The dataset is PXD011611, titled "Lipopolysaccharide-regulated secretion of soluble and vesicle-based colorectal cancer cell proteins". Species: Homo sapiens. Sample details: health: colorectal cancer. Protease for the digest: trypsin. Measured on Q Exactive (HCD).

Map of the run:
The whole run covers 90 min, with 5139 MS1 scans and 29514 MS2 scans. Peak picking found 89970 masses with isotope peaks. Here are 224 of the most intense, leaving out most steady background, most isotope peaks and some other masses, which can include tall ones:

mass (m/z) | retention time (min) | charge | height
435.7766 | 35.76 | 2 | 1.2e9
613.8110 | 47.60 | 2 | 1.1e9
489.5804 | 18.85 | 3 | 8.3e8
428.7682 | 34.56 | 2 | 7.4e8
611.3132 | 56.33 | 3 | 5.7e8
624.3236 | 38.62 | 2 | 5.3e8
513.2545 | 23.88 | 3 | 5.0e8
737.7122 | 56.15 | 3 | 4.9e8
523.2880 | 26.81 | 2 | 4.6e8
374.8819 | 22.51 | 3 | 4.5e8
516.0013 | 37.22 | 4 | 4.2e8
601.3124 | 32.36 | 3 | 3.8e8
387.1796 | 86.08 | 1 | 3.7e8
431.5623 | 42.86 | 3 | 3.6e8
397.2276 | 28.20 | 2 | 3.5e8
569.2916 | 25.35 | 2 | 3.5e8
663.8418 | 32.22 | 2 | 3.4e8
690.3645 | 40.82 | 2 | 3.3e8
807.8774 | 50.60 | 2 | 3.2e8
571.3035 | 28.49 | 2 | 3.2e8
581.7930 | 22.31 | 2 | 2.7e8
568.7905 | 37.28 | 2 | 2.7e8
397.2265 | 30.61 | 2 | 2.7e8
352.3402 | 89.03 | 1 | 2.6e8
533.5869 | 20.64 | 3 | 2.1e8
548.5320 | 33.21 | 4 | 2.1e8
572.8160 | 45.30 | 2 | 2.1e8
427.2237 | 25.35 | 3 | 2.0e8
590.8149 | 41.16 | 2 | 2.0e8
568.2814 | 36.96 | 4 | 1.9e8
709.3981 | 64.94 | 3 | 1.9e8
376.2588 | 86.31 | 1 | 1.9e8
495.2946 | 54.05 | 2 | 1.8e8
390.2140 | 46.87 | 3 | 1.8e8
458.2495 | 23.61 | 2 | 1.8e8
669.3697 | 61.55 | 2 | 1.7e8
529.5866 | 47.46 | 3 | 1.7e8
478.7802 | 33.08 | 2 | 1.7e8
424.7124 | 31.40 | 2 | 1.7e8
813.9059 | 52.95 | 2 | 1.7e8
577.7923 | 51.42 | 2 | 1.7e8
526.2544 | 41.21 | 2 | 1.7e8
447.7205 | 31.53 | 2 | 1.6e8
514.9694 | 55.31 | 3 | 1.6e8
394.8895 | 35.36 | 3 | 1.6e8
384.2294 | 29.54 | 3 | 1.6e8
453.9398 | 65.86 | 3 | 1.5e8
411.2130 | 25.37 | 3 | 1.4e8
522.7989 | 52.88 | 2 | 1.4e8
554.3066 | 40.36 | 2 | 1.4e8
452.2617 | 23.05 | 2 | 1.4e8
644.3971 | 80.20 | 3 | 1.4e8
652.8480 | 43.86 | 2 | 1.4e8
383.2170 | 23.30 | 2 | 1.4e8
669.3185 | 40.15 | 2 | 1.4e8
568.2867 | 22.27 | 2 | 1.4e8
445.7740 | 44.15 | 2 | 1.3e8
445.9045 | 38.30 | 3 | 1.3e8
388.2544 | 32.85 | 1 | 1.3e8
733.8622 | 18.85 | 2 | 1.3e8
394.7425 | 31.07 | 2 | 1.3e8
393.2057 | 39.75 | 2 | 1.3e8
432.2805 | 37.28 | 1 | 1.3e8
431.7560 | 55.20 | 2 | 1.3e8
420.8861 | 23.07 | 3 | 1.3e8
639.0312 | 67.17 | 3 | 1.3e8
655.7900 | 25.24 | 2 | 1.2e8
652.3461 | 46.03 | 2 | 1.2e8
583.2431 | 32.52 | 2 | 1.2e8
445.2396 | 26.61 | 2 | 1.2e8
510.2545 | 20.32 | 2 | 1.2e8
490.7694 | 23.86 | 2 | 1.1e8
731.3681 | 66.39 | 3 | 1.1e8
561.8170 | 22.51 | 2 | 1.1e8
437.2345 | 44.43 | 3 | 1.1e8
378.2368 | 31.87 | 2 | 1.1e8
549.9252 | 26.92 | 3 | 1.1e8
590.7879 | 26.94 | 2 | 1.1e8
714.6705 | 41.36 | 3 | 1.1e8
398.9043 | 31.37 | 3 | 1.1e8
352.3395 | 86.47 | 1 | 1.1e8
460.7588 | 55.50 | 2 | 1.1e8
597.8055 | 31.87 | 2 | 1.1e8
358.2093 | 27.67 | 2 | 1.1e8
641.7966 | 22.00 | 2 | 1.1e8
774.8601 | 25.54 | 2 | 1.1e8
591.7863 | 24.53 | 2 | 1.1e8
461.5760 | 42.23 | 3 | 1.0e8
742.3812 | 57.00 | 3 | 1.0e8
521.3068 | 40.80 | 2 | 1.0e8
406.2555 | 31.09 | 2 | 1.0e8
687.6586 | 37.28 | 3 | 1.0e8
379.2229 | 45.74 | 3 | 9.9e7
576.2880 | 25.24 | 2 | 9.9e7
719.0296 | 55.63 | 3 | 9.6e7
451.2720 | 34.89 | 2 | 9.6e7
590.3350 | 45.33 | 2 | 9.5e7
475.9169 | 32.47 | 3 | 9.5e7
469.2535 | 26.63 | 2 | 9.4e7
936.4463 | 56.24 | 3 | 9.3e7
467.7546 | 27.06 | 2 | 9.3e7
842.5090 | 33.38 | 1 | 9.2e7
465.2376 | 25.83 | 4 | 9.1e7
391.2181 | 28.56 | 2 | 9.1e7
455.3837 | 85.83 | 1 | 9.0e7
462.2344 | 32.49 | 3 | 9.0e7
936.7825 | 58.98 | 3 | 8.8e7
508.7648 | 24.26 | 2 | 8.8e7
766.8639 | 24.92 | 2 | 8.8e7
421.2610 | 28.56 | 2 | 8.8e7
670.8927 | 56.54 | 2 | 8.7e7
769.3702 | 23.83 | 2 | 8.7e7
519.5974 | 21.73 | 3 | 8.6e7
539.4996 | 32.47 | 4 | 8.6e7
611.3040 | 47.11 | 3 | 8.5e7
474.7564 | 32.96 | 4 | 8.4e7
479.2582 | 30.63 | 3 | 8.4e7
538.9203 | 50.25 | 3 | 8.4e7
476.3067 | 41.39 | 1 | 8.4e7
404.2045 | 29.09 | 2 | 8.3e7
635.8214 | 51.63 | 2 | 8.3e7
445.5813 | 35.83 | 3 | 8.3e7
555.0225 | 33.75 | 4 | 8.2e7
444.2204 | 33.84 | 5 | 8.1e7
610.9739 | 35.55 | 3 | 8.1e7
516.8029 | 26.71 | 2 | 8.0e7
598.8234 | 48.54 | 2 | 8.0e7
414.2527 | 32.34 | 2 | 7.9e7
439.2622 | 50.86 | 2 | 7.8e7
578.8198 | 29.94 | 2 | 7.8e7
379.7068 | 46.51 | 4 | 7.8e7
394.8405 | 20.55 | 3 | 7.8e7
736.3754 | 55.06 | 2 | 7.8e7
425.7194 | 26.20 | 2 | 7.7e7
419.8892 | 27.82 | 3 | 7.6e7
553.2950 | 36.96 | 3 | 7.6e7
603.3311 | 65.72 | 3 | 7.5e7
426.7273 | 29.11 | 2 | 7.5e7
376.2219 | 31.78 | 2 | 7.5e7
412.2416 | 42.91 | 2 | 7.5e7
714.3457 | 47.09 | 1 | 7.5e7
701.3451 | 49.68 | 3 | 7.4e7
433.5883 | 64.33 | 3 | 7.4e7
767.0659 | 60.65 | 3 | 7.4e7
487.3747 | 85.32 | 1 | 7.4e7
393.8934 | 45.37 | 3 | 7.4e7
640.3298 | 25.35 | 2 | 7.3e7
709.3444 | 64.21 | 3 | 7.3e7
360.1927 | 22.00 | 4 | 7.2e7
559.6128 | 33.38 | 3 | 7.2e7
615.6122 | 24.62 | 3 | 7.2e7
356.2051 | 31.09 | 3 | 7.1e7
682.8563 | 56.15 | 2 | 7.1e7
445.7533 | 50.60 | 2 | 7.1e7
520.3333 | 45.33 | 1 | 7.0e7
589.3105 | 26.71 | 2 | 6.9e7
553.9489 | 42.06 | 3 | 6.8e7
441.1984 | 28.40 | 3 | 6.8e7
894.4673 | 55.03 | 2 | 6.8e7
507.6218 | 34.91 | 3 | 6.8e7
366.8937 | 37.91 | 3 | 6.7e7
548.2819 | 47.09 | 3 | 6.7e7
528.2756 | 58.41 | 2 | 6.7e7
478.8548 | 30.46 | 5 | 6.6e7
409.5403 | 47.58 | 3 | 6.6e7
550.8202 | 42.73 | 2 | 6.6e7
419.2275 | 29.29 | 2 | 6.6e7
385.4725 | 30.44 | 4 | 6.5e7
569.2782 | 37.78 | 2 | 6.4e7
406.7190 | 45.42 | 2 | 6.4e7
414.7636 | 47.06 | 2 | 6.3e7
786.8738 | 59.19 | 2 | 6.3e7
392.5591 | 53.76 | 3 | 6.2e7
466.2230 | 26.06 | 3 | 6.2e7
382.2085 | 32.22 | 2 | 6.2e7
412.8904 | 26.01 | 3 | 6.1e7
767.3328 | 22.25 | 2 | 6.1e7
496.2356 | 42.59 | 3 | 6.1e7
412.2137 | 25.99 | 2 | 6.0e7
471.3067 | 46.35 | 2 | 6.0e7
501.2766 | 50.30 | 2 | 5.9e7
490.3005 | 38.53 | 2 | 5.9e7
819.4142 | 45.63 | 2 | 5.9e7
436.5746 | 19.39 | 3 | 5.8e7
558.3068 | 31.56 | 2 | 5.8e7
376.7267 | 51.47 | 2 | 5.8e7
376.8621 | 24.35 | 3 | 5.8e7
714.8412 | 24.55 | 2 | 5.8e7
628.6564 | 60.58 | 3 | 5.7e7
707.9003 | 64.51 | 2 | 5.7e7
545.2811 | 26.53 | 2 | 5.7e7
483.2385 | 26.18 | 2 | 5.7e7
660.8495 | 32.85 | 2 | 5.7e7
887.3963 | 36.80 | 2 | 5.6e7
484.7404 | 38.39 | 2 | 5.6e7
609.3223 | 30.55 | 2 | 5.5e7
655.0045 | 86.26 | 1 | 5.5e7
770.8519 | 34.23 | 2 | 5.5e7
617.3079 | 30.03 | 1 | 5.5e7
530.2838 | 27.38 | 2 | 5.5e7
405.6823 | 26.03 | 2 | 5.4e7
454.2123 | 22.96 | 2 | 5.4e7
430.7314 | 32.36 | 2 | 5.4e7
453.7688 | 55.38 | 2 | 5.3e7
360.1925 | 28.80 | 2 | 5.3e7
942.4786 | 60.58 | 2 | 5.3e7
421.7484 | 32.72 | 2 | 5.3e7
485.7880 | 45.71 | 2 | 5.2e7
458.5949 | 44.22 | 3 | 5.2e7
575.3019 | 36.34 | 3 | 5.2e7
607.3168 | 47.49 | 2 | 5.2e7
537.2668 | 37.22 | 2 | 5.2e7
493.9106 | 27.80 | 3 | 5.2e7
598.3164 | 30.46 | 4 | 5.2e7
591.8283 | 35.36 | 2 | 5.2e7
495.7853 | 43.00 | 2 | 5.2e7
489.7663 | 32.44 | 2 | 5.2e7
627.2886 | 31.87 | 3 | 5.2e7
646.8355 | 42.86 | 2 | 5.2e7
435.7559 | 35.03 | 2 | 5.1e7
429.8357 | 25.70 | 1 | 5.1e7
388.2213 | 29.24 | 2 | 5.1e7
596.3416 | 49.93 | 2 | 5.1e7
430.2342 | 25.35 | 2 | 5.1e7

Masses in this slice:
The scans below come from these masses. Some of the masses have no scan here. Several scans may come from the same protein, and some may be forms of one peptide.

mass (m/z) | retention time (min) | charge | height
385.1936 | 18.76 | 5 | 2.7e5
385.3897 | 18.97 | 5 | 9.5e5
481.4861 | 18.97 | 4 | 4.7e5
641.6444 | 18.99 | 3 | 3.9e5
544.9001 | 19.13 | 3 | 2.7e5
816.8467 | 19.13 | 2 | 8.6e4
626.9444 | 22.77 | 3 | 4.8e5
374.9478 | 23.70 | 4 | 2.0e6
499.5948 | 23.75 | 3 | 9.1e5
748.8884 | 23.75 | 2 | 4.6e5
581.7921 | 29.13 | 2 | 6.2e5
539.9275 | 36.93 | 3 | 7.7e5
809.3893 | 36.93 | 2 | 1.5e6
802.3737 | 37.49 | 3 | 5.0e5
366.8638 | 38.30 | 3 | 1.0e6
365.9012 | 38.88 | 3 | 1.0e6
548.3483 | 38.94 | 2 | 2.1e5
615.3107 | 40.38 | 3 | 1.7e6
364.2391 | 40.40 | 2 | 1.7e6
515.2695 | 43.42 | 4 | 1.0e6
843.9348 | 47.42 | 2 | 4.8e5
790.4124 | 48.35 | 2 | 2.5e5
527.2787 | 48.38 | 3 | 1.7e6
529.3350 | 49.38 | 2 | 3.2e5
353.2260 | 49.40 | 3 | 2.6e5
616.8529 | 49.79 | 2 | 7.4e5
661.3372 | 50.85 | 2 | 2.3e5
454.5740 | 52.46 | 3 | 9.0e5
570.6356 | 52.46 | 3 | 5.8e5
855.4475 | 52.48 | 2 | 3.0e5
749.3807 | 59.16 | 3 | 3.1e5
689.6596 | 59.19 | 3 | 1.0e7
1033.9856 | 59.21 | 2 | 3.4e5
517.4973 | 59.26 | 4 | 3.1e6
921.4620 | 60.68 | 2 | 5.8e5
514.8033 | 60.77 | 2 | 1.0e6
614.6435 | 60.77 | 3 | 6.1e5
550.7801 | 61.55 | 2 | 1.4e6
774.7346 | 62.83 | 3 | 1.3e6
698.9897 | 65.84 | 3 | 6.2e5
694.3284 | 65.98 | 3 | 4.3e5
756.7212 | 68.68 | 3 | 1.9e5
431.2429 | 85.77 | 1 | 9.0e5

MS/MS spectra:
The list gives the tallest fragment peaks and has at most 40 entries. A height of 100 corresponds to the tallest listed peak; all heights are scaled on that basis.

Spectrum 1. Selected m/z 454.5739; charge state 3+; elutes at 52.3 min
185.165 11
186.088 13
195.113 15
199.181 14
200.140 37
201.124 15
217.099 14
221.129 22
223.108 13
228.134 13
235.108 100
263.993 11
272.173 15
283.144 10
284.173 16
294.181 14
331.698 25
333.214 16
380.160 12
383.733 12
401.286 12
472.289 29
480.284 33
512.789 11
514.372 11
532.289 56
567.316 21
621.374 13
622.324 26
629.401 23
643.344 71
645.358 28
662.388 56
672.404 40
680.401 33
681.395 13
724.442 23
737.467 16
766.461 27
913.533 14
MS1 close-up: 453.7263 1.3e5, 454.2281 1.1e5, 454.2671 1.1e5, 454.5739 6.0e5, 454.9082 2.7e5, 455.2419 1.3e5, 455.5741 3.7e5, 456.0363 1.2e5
What each peak is:
284.17 → y2
737.47 → y6
621.37 → y5-17
Suggested sequence: FC[Carbamidomethyl]GLM[Oxidation]VQLLHK - 60%; or something else - 40%

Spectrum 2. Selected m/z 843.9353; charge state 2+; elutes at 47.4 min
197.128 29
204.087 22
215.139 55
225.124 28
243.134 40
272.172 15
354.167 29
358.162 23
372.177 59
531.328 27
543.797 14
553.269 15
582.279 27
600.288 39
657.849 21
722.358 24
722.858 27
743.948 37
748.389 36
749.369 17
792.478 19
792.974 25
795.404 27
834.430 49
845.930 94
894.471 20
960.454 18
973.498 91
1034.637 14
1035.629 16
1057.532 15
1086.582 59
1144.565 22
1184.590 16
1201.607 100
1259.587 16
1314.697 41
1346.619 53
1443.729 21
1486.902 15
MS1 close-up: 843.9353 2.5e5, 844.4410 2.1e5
What each peak is:
553.27 → y4
795.40 → y6
894.47 → y7
1057.53 → y8
1144.57 → y9
1259.59 → y10
1346.62 → y11
Suggested sequence: ALRSDSYVELSQYR - 90%
Likely co-fragmented peptide: EIEIDIEPTDKVER/2 at m/z 843.43, with b2 243.13, b3 372.18, y4 531.33, b5 600.29, y8 973.50, y9 1086.58, y10 1201.61, y11 1314.70, y12 1443.73

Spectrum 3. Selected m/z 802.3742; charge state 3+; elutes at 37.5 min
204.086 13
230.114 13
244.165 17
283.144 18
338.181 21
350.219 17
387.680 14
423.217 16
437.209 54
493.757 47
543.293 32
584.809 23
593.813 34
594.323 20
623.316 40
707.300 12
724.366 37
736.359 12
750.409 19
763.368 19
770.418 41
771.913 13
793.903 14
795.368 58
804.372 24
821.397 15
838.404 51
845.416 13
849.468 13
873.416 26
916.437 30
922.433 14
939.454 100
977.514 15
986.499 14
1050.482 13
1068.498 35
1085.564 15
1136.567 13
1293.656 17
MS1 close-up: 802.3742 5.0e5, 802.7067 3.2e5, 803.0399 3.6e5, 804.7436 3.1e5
What each peak is:
338.18 → y2
623.32 → y5
724.37 → y6
838.40 → y7
939.45 → y8
1068.50 → y9
350.22 → b3
736.36 → b7
873.42 → b8
437.21 → b8^2
986.50 → b9
493.76 → b9^2
1085.56 → b10
543.29 → b10^2
593.81 → b11^2
922.43 → y8-17
1050.48 → y9-18
584.81 → b11-18^2
Suggested sequence: VLHEAEGHIVTC[Trioxidation]ETNTGEVYR - 90%

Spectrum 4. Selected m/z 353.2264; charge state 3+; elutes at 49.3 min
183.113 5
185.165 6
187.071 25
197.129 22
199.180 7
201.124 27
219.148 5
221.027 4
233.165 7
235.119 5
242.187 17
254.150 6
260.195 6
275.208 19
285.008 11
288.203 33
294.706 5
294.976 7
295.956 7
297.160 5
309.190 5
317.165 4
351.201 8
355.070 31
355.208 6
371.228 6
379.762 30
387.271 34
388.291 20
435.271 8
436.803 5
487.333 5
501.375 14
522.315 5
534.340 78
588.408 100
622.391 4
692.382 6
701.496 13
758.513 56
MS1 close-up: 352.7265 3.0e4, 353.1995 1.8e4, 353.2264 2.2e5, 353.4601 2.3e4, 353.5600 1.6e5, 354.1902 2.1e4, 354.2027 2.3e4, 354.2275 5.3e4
What each peak is:
275.21 → y2
388.29 → y3
501.38 → y4
588.41 → y5
294.71 → y5^2
701.50 → y6
758.51 → y7
379.76 → y7^2
187.07 → b2
183.11 → internal IS-18
201.12 → internal IS
242.19 → internal LK
371.23 → internal IGIS
Suggested sequence: DAIGISLLKK - 99%

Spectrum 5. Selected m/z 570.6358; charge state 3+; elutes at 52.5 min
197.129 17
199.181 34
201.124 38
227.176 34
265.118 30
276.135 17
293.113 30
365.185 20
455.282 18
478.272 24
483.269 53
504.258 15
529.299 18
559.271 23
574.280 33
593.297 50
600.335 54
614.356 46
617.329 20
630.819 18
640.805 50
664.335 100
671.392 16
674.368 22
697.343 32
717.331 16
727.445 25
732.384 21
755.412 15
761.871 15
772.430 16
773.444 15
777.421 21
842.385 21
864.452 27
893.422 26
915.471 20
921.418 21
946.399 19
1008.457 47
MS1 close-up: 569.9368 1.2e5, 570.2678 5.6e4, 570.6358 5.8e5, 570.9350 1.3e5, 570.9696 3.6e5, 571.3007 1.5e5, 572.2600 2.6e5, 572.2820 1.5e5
What each peak is:
365.19 → y3
478.27 → y4
593.30 → y5
664.34 → y6
777.42 → y7
864.45 → y8
276.14 → b2
504.26 → b4
201.12 → y2-17
529.30 → y5-64
600.34 → y6-64
915.47 → b9-18
Suggested sequence: FQR[Deamidated]AITGASLADIM[Oxidation]AK - 90%

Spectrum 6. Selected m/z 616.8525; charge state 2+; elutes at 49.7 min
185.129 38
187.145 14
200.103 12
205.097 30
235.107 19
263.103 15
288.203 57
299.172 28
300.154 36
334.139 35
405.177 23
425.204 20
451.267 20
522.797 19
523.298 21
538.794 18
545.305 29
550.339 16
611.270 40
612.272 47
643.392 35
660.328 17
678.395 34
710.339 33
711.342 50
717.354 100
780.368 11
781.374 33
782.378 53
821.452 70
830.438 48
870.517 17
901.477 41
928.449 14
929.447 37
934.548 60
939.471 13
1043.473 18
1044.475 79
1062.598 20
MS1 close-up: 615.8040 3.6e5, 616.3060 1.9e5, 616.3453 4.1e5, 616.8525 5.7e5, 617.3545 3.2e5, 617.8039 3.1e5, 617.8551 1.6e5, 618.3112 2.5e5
What each peak is:
288.20 → y2
451.27 → y3
550.34 → y4
678.40 → y5
821.45 → y6
1062.60 → y8
299.17 → b3
522.80 → y8-18^2
523.30 → y8-18^2 M+1
Suggested sequence: VAQLE[Methyl]QVYIR - 90%

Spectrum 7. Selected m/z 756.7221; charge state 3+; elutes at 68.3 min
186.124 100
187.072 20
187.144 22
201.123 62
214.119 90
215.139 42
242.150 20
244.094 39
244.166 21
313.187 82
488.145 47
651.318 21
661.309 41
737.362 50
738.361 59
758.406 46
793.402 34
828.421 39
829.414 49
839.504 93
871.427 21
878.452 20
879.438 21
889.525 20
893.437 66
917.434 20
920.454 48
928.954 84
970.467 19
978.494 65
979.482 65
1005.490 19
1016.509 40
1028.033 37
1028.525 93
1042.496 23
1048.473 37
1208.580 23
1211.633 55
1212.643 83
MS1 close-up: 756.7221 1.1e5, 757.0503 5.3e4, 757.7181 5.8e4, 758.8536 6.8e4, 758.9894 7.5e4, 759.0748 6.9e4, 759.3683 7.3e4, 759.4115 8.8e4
What each peak is:
1016.51 → y8
1212.64 → y10
893.44 → y15^2
928.95 → y16^2
978.49 → y17^2
1028.03 → y18^2
214.12 → b2
313.19 → b3
917.43 → b17^2
920.45 → y16-17^2
186.12 → a2
Suggested sequence: NVVVAC[Carbamidomethyl]ENGLPVHLDQ[Deamidated]SIFR - 80%; or something else - 20%

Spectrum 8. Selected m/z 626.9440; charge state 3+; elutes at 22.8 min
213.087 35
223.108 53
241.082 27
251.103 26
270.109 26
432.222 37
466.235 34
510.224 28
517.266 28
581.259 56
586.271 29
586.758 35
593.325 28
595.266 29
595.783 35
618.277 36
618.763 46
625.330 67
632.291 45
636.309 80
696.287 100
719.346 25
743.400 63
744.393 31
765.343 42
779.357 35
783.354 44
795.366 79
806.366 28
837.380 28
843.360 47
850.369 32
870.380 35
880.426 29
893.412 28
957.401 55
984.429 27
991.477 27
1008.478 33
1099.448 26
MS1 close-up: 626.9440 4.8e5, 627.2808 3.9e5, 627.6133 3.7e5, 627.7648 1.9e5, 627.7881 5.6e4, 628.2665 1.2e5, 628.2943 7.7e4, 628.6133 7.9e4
What each peak is:
466.24 → y4
581.26 → y5
696.29 → y6
843.36 → y7
957.40 → y8
251.10 → b2
636.31 → b5
765.34 → b6
517.27 → y5-64
632.29 → y6-64
779.36 → y7-64
510.22 → b8-17^2
223.11 → a2
Suggested sequence: YSEKQER[Deamidated]NFDDATM[Oxidation]K - 90%

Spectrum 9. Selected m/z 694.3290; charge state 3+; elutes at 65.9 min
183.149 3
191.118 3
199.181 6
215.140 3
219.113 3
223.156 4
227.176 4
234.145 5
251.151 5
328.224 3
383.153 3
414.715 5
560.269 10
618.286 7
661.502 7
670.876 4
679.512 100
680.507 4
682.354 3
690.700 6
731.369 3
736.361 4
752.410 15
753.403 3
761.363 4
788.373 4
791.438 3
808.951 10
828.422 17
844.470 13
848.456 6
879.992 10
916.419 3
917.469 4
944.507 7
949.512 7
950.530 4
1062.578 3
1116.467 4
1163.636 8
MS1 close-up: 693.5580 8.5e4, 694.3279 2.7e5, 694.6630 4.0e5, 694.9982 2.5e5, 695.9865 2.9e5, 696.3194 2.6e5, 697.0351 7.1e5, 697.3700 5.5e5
What each peak is:
234.15 → y2
560.27 → y5
788.37 → y7
251.15 → b2
736.36 → b6
761.36 → b12^2
223.16 → a2
Suggested sequence: HLNE[Methyl]IDLFHC[Carbamidomethyl]IDPNDSK - 35%; or HLNEID[Methyl]LFHC[Carbamidomethyl]IDPNDSK - 5%; or something else - 60%
Localization is not certain.

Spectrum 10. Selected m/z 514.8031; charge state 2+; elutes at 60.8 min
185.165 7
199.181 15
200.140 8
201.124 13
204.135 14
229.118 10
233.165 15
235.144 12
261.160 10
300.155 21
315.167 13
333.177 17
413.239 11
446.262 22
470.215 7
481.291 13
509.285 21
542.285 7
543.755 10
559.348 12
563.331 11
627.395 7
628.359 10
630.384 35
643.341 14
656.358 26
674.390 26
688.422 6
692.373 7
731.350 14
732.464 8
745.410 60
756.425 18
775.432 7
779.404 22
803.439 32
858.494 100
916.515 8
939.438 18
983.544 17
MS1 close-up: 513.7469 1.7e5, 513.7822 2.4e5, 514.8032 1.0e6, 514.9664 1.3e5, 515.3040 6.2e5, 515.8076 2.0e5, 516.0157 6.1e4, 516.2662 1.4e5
What each peak is:
204.14 → y2
333.18 → y3
446.26 → y4
559.35 → y5
630.38 → y6
745.41 → y7
858.49 → y8
315.17 → y3-18
300.16 → internal LDA
413.24 → internal LDAL
Suggested sequence: AVLDALLEGK - 99%

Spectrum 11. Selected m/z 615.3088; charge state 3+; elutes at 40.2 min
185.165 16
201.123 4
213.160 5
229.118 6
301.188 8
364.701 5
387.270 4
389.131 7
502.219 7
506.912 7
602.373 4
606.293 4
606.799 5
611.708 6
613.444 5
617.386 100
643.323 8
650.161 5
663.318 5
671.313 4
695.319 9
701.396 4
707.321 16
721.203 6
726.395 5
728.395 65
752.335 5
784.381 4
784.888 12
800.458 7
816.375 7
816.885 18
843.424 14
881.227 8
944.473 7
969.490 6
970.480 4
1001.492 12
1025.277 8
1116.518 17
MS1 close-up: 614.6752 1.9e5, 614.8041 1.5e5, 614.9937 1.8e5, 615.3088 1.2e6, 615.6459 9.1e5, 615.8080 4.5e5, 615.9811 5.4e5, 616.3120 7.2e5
What each peak is:
707.32 → y6
695.32 → y12^2
752.34 → y13^2
213.16 → b2
643.32 → y6-64
663.32 → y12-64^2
185.17 → a2
Suggested sequence: VIKNPVSDHFPVGC[Carbamidomethyl]M[Oxidation]K - 90%

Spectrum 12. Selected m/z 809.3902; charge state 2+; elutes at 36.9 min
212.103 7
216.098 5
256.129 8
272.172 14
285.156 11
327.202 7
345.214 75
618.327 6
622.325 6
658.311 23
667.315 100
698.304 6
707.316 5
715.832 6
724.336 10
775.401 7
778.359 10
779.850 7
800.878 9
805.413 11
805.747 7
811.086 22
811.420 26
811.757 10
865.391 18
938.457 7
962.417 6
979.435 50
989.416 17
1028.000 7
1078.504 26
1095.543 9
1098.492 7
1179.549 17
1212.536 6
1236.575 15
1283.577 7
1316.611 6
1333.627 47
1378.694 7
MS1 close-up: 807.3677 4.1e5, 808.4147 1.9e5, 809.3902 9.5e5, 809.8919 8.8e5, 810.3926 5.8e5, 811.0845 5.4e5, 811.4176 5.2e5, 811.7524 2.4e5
What each peak is:
345.21 → y3
618.33 → y5
778.36 → y6
865.39 → y7
979.44 → y8
1078.50 → y9
1179.55 → y10
1236.58 → y11
1333.63 → y12
667.32 → y12^2
724.34 → y13^2
285.16 → b3
327.20 → y3-18
962.42 → y8-17
658.31 → y12-18^2
622.33 → b7-17
800.88 → prec-17^2
212.10 → internal NP
256.13 → internal PGT
Suggested sequence: GLNPGTVNSC[Carbamidomethyl]C[Carbamidomethyl]IPTK - 99%

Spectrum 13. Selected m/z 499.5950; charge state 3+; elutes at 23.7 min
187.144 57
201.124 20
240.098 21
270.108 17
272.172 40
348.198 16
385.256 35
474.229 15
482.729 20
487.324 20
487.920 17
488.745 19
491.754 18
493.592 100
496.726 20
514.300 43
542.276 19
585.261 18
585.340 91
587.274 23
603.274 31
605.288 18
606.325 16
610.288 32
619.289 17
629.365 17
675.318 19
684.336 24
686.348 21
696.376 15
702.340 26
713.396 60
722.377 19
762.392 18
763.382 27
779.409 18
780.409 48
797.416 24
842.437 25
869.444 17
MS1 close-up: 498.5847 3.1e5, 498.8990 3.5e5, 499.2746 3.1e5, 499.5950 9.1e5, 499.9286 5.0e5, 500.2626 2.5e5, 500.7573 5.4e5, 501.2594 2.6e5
What each peak is:
487.32 → y4
491.75 → y8^2
542.28 → y9^2
606.33 → y10^2
619.29 → b11^2
722.38 → y6-17
496.73 → b9-18^2
610.29 → b11-18^2
493.59 → prec-18^3
Suggested sequence: EGVKTENDHINLK - 90%

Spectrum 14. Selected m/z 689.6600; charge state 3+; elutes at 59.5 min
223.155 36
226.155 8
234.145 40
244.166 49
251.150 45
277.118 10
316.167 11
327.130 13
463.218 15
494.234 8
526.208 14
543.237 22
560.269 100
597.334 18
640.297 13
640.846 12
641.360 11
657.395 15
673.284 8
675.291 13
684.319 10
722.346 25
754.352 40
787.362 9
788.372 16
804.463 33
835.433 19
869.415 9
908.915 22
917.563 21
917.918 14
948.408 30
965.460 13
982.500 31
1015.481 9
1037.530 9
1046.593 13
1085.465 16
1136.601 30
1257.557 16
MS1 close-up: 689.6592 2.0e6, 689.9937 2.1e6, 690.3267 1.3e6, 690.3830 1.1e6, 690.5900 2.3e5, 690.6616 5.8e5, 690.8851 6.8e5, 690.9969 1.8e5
What each peak is:
234.15 → y2
463.22 → y4
560.27 → y5
675.29 → y6
788.37 → y7
948.41 → y8
1085.47 → y9
543.24 → y9^2
787.36 → y13^2
908.92 → y15^2
965.46 → y16^2
251.15 → b2
494.23 → b4
722.35 → b6
835.43 → b7
982.50 → b8
640.30 → b10^2
754.35 → b12^2
223.16 → a2
327.13 → internal DPN
526.21 → internal HC[Carbamidomethyl]ID
Suggested sequence: HLNEIDLFHC[Carbamidomethyl]IDPNDSK - 99%

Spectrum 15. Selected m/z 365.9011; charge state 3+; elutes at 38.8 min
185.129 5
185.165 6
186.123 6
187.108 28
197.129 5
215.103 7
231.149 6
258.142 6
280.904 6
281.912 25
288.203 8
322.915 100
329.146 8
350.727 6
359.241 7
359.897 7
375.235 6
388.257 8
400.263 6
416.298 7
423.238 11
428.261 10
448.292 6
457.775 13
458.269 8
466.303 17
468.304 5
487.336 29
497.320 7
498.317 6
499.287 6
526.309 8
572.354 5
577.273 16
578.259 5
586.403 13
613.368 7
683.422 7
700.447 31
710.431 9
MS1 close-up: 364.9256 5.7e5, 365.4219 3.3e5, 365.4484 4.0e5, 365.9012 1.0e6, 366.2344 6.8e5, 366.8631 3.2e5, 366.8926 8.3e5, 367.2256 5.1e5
What each peak is:
388.26 → y3
613.37 → y5
258.14 → y2-17
499.29 → y4-17
466.30 → b4-17
359.90 → prec-18^3
Suggested sequence: QLKLPQIQK - 90%
Likely co-fragmented peptide: ALDVNVALRK/3 at m/z 366.89, with b2 185.13, y3 416.30, y4 487.34, y5 586.40, y6 700.45

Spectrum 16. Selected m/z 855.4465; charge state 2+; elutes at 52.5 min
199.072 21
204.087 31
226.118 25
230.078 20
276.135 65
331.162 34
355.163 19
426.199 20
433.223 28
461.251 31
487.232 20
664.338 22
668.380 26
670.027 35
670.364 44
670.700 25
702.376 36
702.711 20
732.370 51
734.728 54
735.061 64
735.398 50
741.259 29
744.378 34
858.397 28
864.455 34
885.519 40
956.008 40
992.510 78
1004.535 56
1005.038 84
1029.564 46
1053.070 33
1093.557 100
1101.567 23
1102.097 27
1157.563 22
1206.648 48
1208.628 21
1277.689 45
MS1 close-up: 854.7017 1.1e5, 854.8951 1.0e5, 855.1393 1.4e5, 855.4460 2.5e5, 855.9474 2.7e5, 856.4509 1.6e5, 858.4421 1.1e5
What each peak is:
664.34 → y6
864.46 → y8
992.51 → y10
1093.56 → y11
1206.65 → y12
1277.69 → y13
276.14 → b2
433.22 → b3
461.25 → y4-17
1029.56 → y11-64
487.23 → b4-17
Suggested sequence: FQR[Deamidated]AITGASLADIM[Oxidation]AK - 40%; or something else - 60%

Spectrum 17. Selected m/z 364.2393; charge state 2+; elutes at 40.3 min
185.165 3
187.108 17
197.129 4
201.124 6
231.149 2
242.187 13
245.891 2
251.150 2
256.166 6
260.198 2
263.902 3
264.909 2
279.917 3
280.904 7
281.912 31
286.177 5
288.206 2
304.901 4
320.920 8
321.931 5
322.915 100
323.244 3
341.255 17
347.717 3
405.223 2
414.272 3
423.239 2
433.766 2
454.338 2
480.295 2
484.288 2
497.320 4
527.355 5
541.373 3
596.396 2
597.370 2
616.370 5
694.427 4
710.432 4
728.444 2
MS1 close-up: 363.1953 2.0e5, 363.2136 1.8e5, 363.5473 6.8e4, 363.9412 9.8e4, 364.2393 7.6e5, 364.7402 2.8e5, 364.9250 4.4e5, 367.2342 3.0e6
What each peak is:
187.11 → y2
286.18 → y3
414.27 → y4
527.36 → y5
201.12 → b2
541.37 → b5
Suggested sequence: SLLKVPA - 90%

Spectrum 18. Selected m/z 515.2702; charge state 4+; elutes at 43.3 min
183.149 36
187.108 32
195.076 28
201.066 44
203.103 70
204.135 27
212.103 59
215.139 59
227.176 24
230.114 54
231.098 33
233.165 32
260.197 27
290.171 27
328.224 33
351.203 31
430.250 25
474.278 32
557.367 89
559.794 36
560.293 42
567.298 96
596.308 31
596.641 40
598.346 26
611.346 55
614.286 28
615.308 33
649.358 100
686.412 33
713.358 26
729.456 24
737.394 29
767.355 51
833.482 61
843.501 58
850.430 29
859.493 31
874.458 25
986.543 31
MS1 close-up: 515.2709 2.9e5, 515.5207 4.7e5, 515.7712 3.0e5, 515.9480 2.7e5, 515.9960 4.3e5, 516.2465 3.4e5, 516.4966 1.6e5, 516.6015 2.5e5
What each peak is:
474.28 → y4
611.35 → y5
850.43 → y14^2
567.30 → y14^3
596.31 → y15^3
596.64 → y15^3 M+1
Suggested sequence: GLTSPC[Carbamidomethyl]KDINTFIHGNKR - 60%; or something else - 40%

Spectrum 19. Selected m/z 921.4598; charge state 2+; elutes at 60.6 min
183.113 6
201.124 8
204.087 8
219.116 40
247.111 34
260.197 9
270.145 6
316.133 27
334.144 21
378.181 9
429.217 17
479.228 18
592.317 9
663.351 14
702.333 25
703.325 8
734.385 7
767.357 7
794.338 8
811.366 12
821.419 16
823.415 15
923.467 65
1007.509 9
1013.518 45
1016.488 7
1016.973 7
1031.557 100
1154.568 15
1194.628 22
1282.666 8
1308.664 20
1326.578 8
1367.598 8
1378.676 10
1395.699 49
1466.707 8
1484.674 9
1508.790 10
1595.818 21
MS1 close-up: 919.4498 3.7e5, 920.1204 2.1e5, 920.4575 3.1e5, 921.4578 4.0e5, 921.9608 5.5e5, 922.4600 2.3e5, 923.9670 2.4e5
What each peak is:
378.18 → y3
479.23 → y4
592.32 → y5
663.35 → y6
734.39 → y7
821.42 → y8
1031.56 → y10
1194.63 → y11
1308.66 → y12
1395.70 → y13
1508.79 → y14
1595.82 → y15
247.11 → b2
334.14 → b3
811.37 → b7
201.12 → y2-17
1378.68 → y13-17
183.11 → b2-64
270.15 → b3-64
316.13 → b3-18
429.22 → b4-18
794.34 → b7-17
219.12 → a2
Suggested sequence: M[Oxidation]VSISNYPLSAALTC[Carbamidomethyl]AK - 99%

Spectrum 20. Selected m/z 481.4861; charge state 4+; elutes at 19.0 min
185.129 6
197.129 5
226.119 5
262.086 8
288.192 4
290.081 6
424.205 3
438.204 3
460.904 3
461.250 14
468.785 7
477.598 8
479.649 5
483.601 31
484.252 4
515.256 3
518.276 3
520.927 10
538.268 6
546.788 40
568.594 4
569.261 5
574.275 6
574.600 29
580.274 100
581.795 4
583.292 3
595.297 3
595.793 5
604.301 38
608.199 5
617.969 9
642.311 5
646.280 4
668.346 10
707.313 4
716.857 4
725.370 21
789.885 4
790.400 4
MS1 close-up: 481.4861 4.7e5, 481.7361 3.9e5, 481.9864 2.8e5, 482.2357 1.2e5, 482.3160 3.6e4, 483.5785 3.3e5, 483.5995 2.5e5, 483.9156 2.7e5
What each peak is:
461.25 → y7^2
518.28 → y8^2
546.79 → y9^2
604.30 → y10^2
668.35 → y11^2
725.37 → y12^2
789.89 → y13^2
580.27 → y14^3
617.97 → y15^3
185.13 → b2
538.27 → y9-17^2
595.30 → y10-18^2
595.79 → y10-17^2
716.86 → y12-17^2
262.09 → internal C[Carbamidomethyl]E-28
290.08 → internal C[Carbamidomethyl]E
Suggested sequence: AIC[Carbamidomethyl]ENKN[Deamidated]GNPHRENLR - 99%

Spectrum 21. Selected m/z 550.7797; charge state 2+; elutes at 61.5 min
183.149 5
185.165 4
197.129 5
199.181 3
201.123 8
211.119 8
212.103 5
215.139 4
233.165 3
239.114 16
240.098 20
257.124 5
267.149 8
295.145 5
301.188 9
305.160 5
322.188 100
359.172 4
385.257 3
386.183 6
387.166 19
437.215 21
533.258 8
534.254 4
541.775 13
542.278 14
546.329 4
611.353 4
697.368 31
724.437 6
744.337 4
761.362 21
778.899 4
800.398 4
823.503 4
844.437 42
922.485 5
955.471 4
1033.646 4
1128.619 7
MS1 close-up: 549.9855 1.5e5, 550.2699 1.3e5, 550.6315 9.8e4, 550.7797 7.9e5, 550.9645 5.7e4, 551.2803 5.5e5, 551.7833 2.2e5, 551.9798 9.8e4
What each peak is:
322.19 → y2
437.22 → y3
697.37 → y5
844.44 → y6
257.12 → b2
305.16 → y2-17
955.47 → y7-17
239.11 → b2-18
240.10 → b2-17
386.18 → b3-18
387.17 → b3-17
761.36 → b6-18
541.78 → prec-18^2
267.15 → internal FF-28
295.15 → internal FF
542.28 → prec-18^2 M+1
Suggested sequence: QQFFIDFR - 98%
Likely co-fragmented peptide: TVSGVNGPLVILDHVK/3 at m/z 549.99, with b2 201.12, y5 611.35, y6 724.44, y7 823.50, y9 1033.65

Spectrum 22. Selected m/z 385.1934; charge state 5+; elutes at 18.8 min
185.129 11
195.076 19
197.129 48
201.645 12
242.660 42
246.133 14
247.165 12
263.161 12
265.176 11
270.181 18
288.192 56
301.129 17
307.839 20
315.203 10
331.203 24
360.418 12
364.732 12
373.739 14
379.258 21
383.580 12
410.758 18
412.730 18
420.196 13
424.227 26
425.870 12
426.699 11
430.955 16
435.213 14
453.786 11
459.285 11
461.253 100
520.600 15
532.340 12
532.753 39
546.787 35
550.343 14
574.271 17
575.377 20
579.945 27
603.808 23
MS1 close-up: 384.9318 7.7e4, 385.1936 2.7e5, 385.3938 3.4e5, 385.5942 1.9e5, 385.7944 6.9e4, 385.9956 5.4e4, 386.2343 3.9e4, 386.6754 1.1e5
Relative to scan 20, the neutral mass is about 0.98 Da lighter. Shared peaks include scan 20's b2, y7^2 and y9^2. Moved by the same mass, divided by the ion's charge: that scan's y10^2 to 603.81, y14^3 to 579.95.
What each peak is:
412.73 → y6^2
461.25 → y7^2
307.84 → y7^3
546.79 → y9^2
603.81 → y10^2
579.95 → y14^3
185.13 → b2
Suggested sequence: AIC[Carbamidomethyl]ENKNGNPHRENLR - 90%

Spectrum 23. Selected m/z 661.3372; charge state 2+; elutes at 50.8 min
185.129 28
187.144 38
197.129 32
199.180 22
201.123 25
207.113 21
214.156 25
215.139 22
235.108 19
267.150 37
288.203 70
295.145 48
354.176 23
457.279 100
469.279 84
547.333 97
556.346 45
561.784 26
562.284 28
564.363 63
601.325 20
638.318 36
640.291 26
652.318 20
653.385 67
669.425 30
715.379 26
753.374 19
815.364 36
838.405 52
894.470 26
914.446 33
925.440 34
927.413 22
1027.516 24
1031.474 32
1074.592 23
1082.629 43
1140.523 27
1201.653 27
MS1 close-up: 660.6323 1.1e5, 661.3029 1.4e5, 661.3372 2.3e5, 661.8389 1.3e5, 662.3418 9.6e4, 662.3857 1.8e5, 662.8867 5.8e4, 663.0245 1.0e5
What each peak is:
469.28 → y4
815.36 → y7
914.45 → y8
1027.52 → y9
295.15 → b2
267.15 → a2
652.32 → prec-18^2
Suggested sequence: FFIVAC[Carbamidomethyl]DPPQK - 75%; or something else - 25%

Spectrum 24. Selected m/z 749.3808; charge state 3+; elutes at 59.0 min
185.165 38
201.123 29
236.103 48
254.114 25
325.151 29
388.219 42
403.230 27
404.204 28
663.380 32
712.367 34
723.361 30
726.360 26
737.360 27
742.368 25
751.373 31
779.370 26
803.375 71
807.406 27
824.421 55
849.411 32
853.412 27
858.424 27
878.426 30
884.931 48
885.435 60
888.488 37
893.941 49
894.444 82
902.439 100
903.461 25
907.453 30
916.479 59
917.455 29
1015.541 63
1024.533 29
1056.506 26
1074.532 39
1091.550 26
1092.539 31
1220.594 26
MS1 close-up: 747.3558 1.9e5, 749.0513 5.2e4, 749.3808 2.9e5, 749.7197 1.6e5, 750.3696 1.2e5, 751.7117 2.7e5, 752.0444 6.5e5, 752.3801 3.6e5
What each peak is: no ion series assigned
Suggested sequence: unknown

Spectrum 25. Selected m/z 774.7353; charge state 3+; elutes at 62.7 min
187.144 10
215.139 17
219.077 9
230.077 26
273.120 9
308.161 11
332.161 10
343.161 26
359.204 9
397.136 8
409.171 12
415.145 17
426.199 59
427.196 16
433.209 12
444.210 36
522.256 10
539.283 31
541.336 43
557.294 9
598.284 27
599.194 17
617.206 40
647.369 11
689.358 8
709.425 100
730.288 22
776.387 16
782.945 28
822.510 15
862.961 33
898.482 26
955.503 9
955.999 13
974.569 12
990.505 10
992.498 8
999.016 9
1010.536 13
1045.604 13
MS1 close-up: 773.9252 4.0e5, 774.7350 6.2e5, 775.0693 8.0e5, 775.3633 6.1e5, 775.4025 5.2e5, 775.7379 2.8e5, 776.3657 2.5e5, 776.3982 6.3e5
What each peak is:
689.36 → y6
1010.54 → y9
647.37 → y12^2
782.95 → y15^2
862.96 → y16^2
898.48 → y17^2
955.50 → y18^2
999.02 → y19^2
598.28 → b6
990.51 → y19-17^2
308.16 → b3-18
273.12 → internal SNA
956.00 → y18^2 M+1
Suggested sequence: [Gln->pyro-Glu]-QTISNAC[Carbamidomethyl]GTIGLIHAIANNKDK - 90%

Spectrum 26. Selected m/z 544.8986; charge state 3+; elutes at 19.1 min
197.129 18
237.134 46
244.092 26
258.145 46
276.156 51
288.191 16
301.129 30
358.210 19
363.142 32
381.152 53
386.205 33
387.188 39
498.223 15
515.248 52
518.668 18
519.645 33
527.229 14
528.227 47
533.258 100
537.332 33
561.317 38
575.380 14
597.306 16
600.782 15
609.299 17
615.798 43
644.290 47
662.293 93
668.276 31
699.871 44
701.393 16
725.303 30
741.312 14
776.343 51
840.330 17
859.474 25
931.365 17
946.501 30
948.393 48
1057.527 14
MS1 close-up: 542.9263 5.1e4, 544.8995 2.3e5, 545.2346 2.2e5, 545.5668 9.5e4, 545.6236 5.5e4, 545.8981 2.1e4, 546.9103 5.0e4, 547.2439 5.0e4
What each peak is:
276.16 → y2
533.26 → y4
776.34 → y6
948.39 → y8
244.09 → b2
381.15 → b3
258.15 → y2-18
386.21 → y3-18
387.19 → y3-17
515.25 → y4-18
644.29 → y5-18
931.37 → y8-17
363.14 → b3-18
668.28 → b5-17
725.30 → b6-17
840.33 → b7-17
Suggested sequence: DQHFR[Deamidated]GDNEEQEK - 90%

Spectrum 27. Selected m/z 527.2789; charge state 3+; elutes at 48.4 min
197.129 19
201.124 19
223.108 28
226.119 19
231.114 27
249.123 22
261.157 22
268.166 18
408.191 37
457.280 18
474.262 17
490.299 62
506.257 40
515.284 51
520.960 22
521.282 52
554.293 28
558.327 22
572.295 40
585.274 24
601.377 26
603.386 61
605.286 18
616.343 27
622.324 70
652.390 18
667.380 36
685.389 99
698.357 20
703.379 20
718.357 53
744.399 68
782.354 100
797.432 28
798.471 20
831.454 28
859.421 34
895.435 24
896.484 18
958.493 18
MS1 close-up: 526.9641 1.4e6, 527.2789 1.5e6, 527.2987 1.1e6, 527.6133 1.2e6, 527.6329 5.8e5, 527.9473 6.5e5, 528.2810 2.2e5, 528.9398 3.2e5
What each peak is:
261.16 → y2
408.19 → y3
521.28 → y4
622.32 → y5
782.35 → y6
895.44 → y7
572.30 → b6
685.39 → b7
798.47 → b8
958.49 → b9
457.28 → y4-64
558.33 → y5-64
605.29 → y5-17
718.36 → y6-64
554.29 → b6-18
667.38 → b7-18
Suggested sequence: GLKDGTILC[Carbamidomethyl]TLM[Oxidation]NK - 99%

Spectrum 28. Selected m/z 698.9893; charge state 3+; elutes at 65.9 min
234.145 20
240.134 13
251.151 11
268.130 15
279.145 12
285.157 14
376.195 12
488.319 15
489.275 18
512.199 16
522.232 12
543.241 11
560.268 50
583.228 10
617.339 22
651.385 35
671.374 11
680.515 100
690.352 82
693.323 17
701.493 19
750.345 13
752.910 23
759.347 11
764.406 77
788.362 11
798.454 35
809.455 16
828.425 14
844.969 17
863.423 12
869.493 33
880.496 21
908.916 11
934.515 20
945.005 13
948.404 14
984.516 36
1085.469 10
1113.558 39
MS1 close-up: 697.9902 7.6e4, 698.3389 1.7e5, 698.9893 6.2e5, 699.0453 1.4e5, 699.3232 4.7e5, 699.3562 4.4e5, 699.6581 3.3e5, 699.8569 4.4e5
Relative to scan 14, this peptide measures about 27.99 Da heavier. The peaks in common include that scan's y2, y5, y8, y9, y9^2 and y15^2. Moved by the same mass: that scan's b2 to 279.15, b4 to 522.23, b6 to 750.35, b7 to 863.42.
What each peak is:
234.15 → y2
560.27 → y5
948.40 → y8
1085.47 → y9
543.24 → y9^2
908.92 → y15^2
279.15 → b2
522.23 → b4
750.35 → b6
863.42 → b7
759.35 → b12-18^2
251.15 → a2
693.32 → prec-17^3
Suggested sequence: [Formyl]-HLNEIDLFHC[Carbamidomethyl]IDPNDSK - 75%; or something else - 25%

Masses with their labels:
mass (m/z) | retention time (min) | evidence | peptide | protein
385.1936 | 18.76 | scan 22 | AIC[Carbamidomethyl]ENKNGNPHRENLR | ANG
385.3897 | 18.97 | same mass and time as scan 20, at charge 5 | AIC[Carbamidomethyl]ENKN[Deamidated]GNPHRENLR | ANG
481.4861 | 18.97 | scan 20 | AIC[Carbamidomethyl]ENKN[Deamidated]GNPHRENLR | ANG
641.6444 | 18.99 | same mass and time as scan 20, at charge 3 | AIC[Carbamidomethyl]ENKN[Deamidated]GNPHRENLR | ANG
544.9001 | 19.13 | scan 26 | DQHFR[Deamidated]GDNEEQEK | NCBP2
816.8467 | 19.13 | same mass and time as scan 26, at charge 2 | DQHFR[Deamidated]GDNEEQEK | NCBP2
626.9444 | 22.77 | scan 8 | YSEKQER[Deamidated]NFDDATM[Oxidation]K | CNN2
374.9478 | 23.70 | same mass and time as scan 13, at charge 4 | EGVKTENDHINLK | SUMO3
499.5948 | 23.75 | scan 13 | EGVKTENDHINLK | SUMO3
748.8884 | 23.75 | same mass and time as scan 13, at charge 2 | EGVKTENDHINLK | SUMO3
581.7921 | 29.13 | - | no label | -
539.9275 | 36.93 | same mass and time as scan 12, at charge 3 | GLNPGTVNSC[Carbamidomethyl]C[Carbamidomethyl]IPTK | INHBB
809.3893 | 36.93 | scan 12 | GLNPGTVNSC[Carbamidomethyl]C[Carbamidomethyl]IPTK | INHBB
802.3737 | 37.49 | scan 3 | VLHEAEGHIVTC[Trioxidation]ETNTGEVYR | SNRPD3
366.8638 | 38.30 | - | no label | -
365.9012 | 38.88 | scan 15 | QLKLPQIQK | CHMP2A
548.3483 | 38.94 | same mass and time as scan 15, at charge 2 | QLKLPQIQK | CHMP2A
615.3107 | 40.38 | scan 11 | VIKNPVSDHFPVGC[Carbamidomethyl]M[Oxidation]K | EMG1
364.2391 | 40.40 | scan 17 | SLLKVPA | RBBP9
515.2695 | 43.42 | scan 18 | GLTSPC[Carbamidomethyl]KDINTFIHGNKR (uncertain) | ANG, if the peptide is right
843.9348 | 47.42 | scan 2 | ALRSDSYVELSQYR | NCBP2
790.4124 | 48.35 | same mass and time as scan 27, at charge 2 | GLKDGTILC[Carbamidomethyl]TLM[Oxidation]NK | CNN2
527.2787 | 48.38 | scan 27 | GLKDGTILC[Carbamidomethyl]TLM[Oxidation]NK | CNN2
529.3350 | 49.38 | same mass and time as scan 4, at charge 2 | DAIGISLLKK | CMAS
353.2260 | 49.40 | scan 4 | DAIGISLLKK | CMAS
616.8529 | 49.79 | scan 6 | VAQLE[Methyl]QVYIR | SNRPD3
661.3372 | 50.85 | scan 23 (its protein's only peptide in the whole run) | FFIVAC[Carbamidomethyl]DPPQK (uncertain) | RNASE6, if the peptide is right (rests on one peptide)
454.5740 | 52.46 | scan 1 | FC[Carbamidomethyl]GLM[Oxidation]VQLLHK (uncertain) | EMG1, if the peptide is right
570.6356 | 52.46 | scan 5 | FQR[Deamidated]AITGASLADIM[Oxidation]AK | RPL24
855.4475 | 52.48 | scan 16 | FQR[Deamidated]AITGASLADIM[Oxidation]AK (only a guess) | RPL24, if the peptide is right
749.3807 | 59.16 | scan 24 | no label | -
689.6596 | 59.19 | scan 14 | HLNEIDLFHC[Carbamidomethyl]IDPNDSK | PTGES3
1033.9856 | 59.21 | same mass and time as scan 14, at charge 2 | HLNEIDLFHC[Carbamidomethyl]IDPNDSK | PTGES3
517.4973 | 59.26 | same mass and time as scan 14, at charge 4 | HLNEIDLFHC[Carbamidomethyl]IDPNDSK | PTGES3
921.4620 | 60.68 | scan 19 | M[Oxidation]VSISNYPLSAALTC[Carbamidomethyl]AK | EMG1
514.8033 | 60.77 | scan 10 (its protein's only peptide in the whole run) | AVLDALLEGK | MAP1B (or a close relative) (rests on one peptide)
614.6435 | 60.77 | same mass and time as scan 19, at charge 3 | M[Oxidation]VSISNYPLSAALTC[Carbamidomethyl]AK | EMG1
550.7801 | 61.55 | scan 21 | QQFFIDFR | INHBB
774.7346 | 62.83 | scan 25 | [Gln->pyro-Glu]-QTISNAC[Carbamidomethyl]GTIGLIHAIANNKDK | UCHL3
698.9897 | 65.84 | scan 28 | [Formyl]-HLNEIDLFHC[Carbamidomethyl]IDPNDSK (uncertain) | PTGES3, if the peptide is right
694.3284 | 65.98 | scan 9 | HLNE[Methyl]IDLFHC[Carbamidomethyl]IDPNDSK (only a guess) | PTGES3, if the peptide is right
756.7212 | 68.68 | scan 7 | NVVVAC[Carbamidomethyl]ENGLPVHLDQ[Deamidated]SIFR (uncertain) | ANG, if the peptide is right
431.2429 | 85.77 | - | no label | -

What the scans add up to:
- Scans 2 and 26: 2 peptides of Nuclear cap-binding protein subunit 2 (NCBP2, P52298). These scans cover residues 8-34 of its 156 residues.
- Scans 3 and 6: 2 peptides of Small nuclear ribonucleoprotein Sm D3 (SNRPD3, P62318). These scans cover residues 9-29 and 55-64 of its 126 residues.
- Scans 8 and 27: 2 peptides of Calponin-2 (CNN2, Q99439). These scans cover residues 53-66 and 146-160 of its 309 residues.
- Scans 11 and 19: 2 peptides of Ribosomal RNA small subunit methyltransferase NEP1 (EMG1, Q92979). These scans cover residues 158-173 and 216-232 of its 244 residues. Scan 1 may belong here too.
- Scans 12 and 21: 2 peptides of Inhibin beta B chain (INHBB, P09529). These scans cover residues 306-313 and 362-376 of its 407 residues.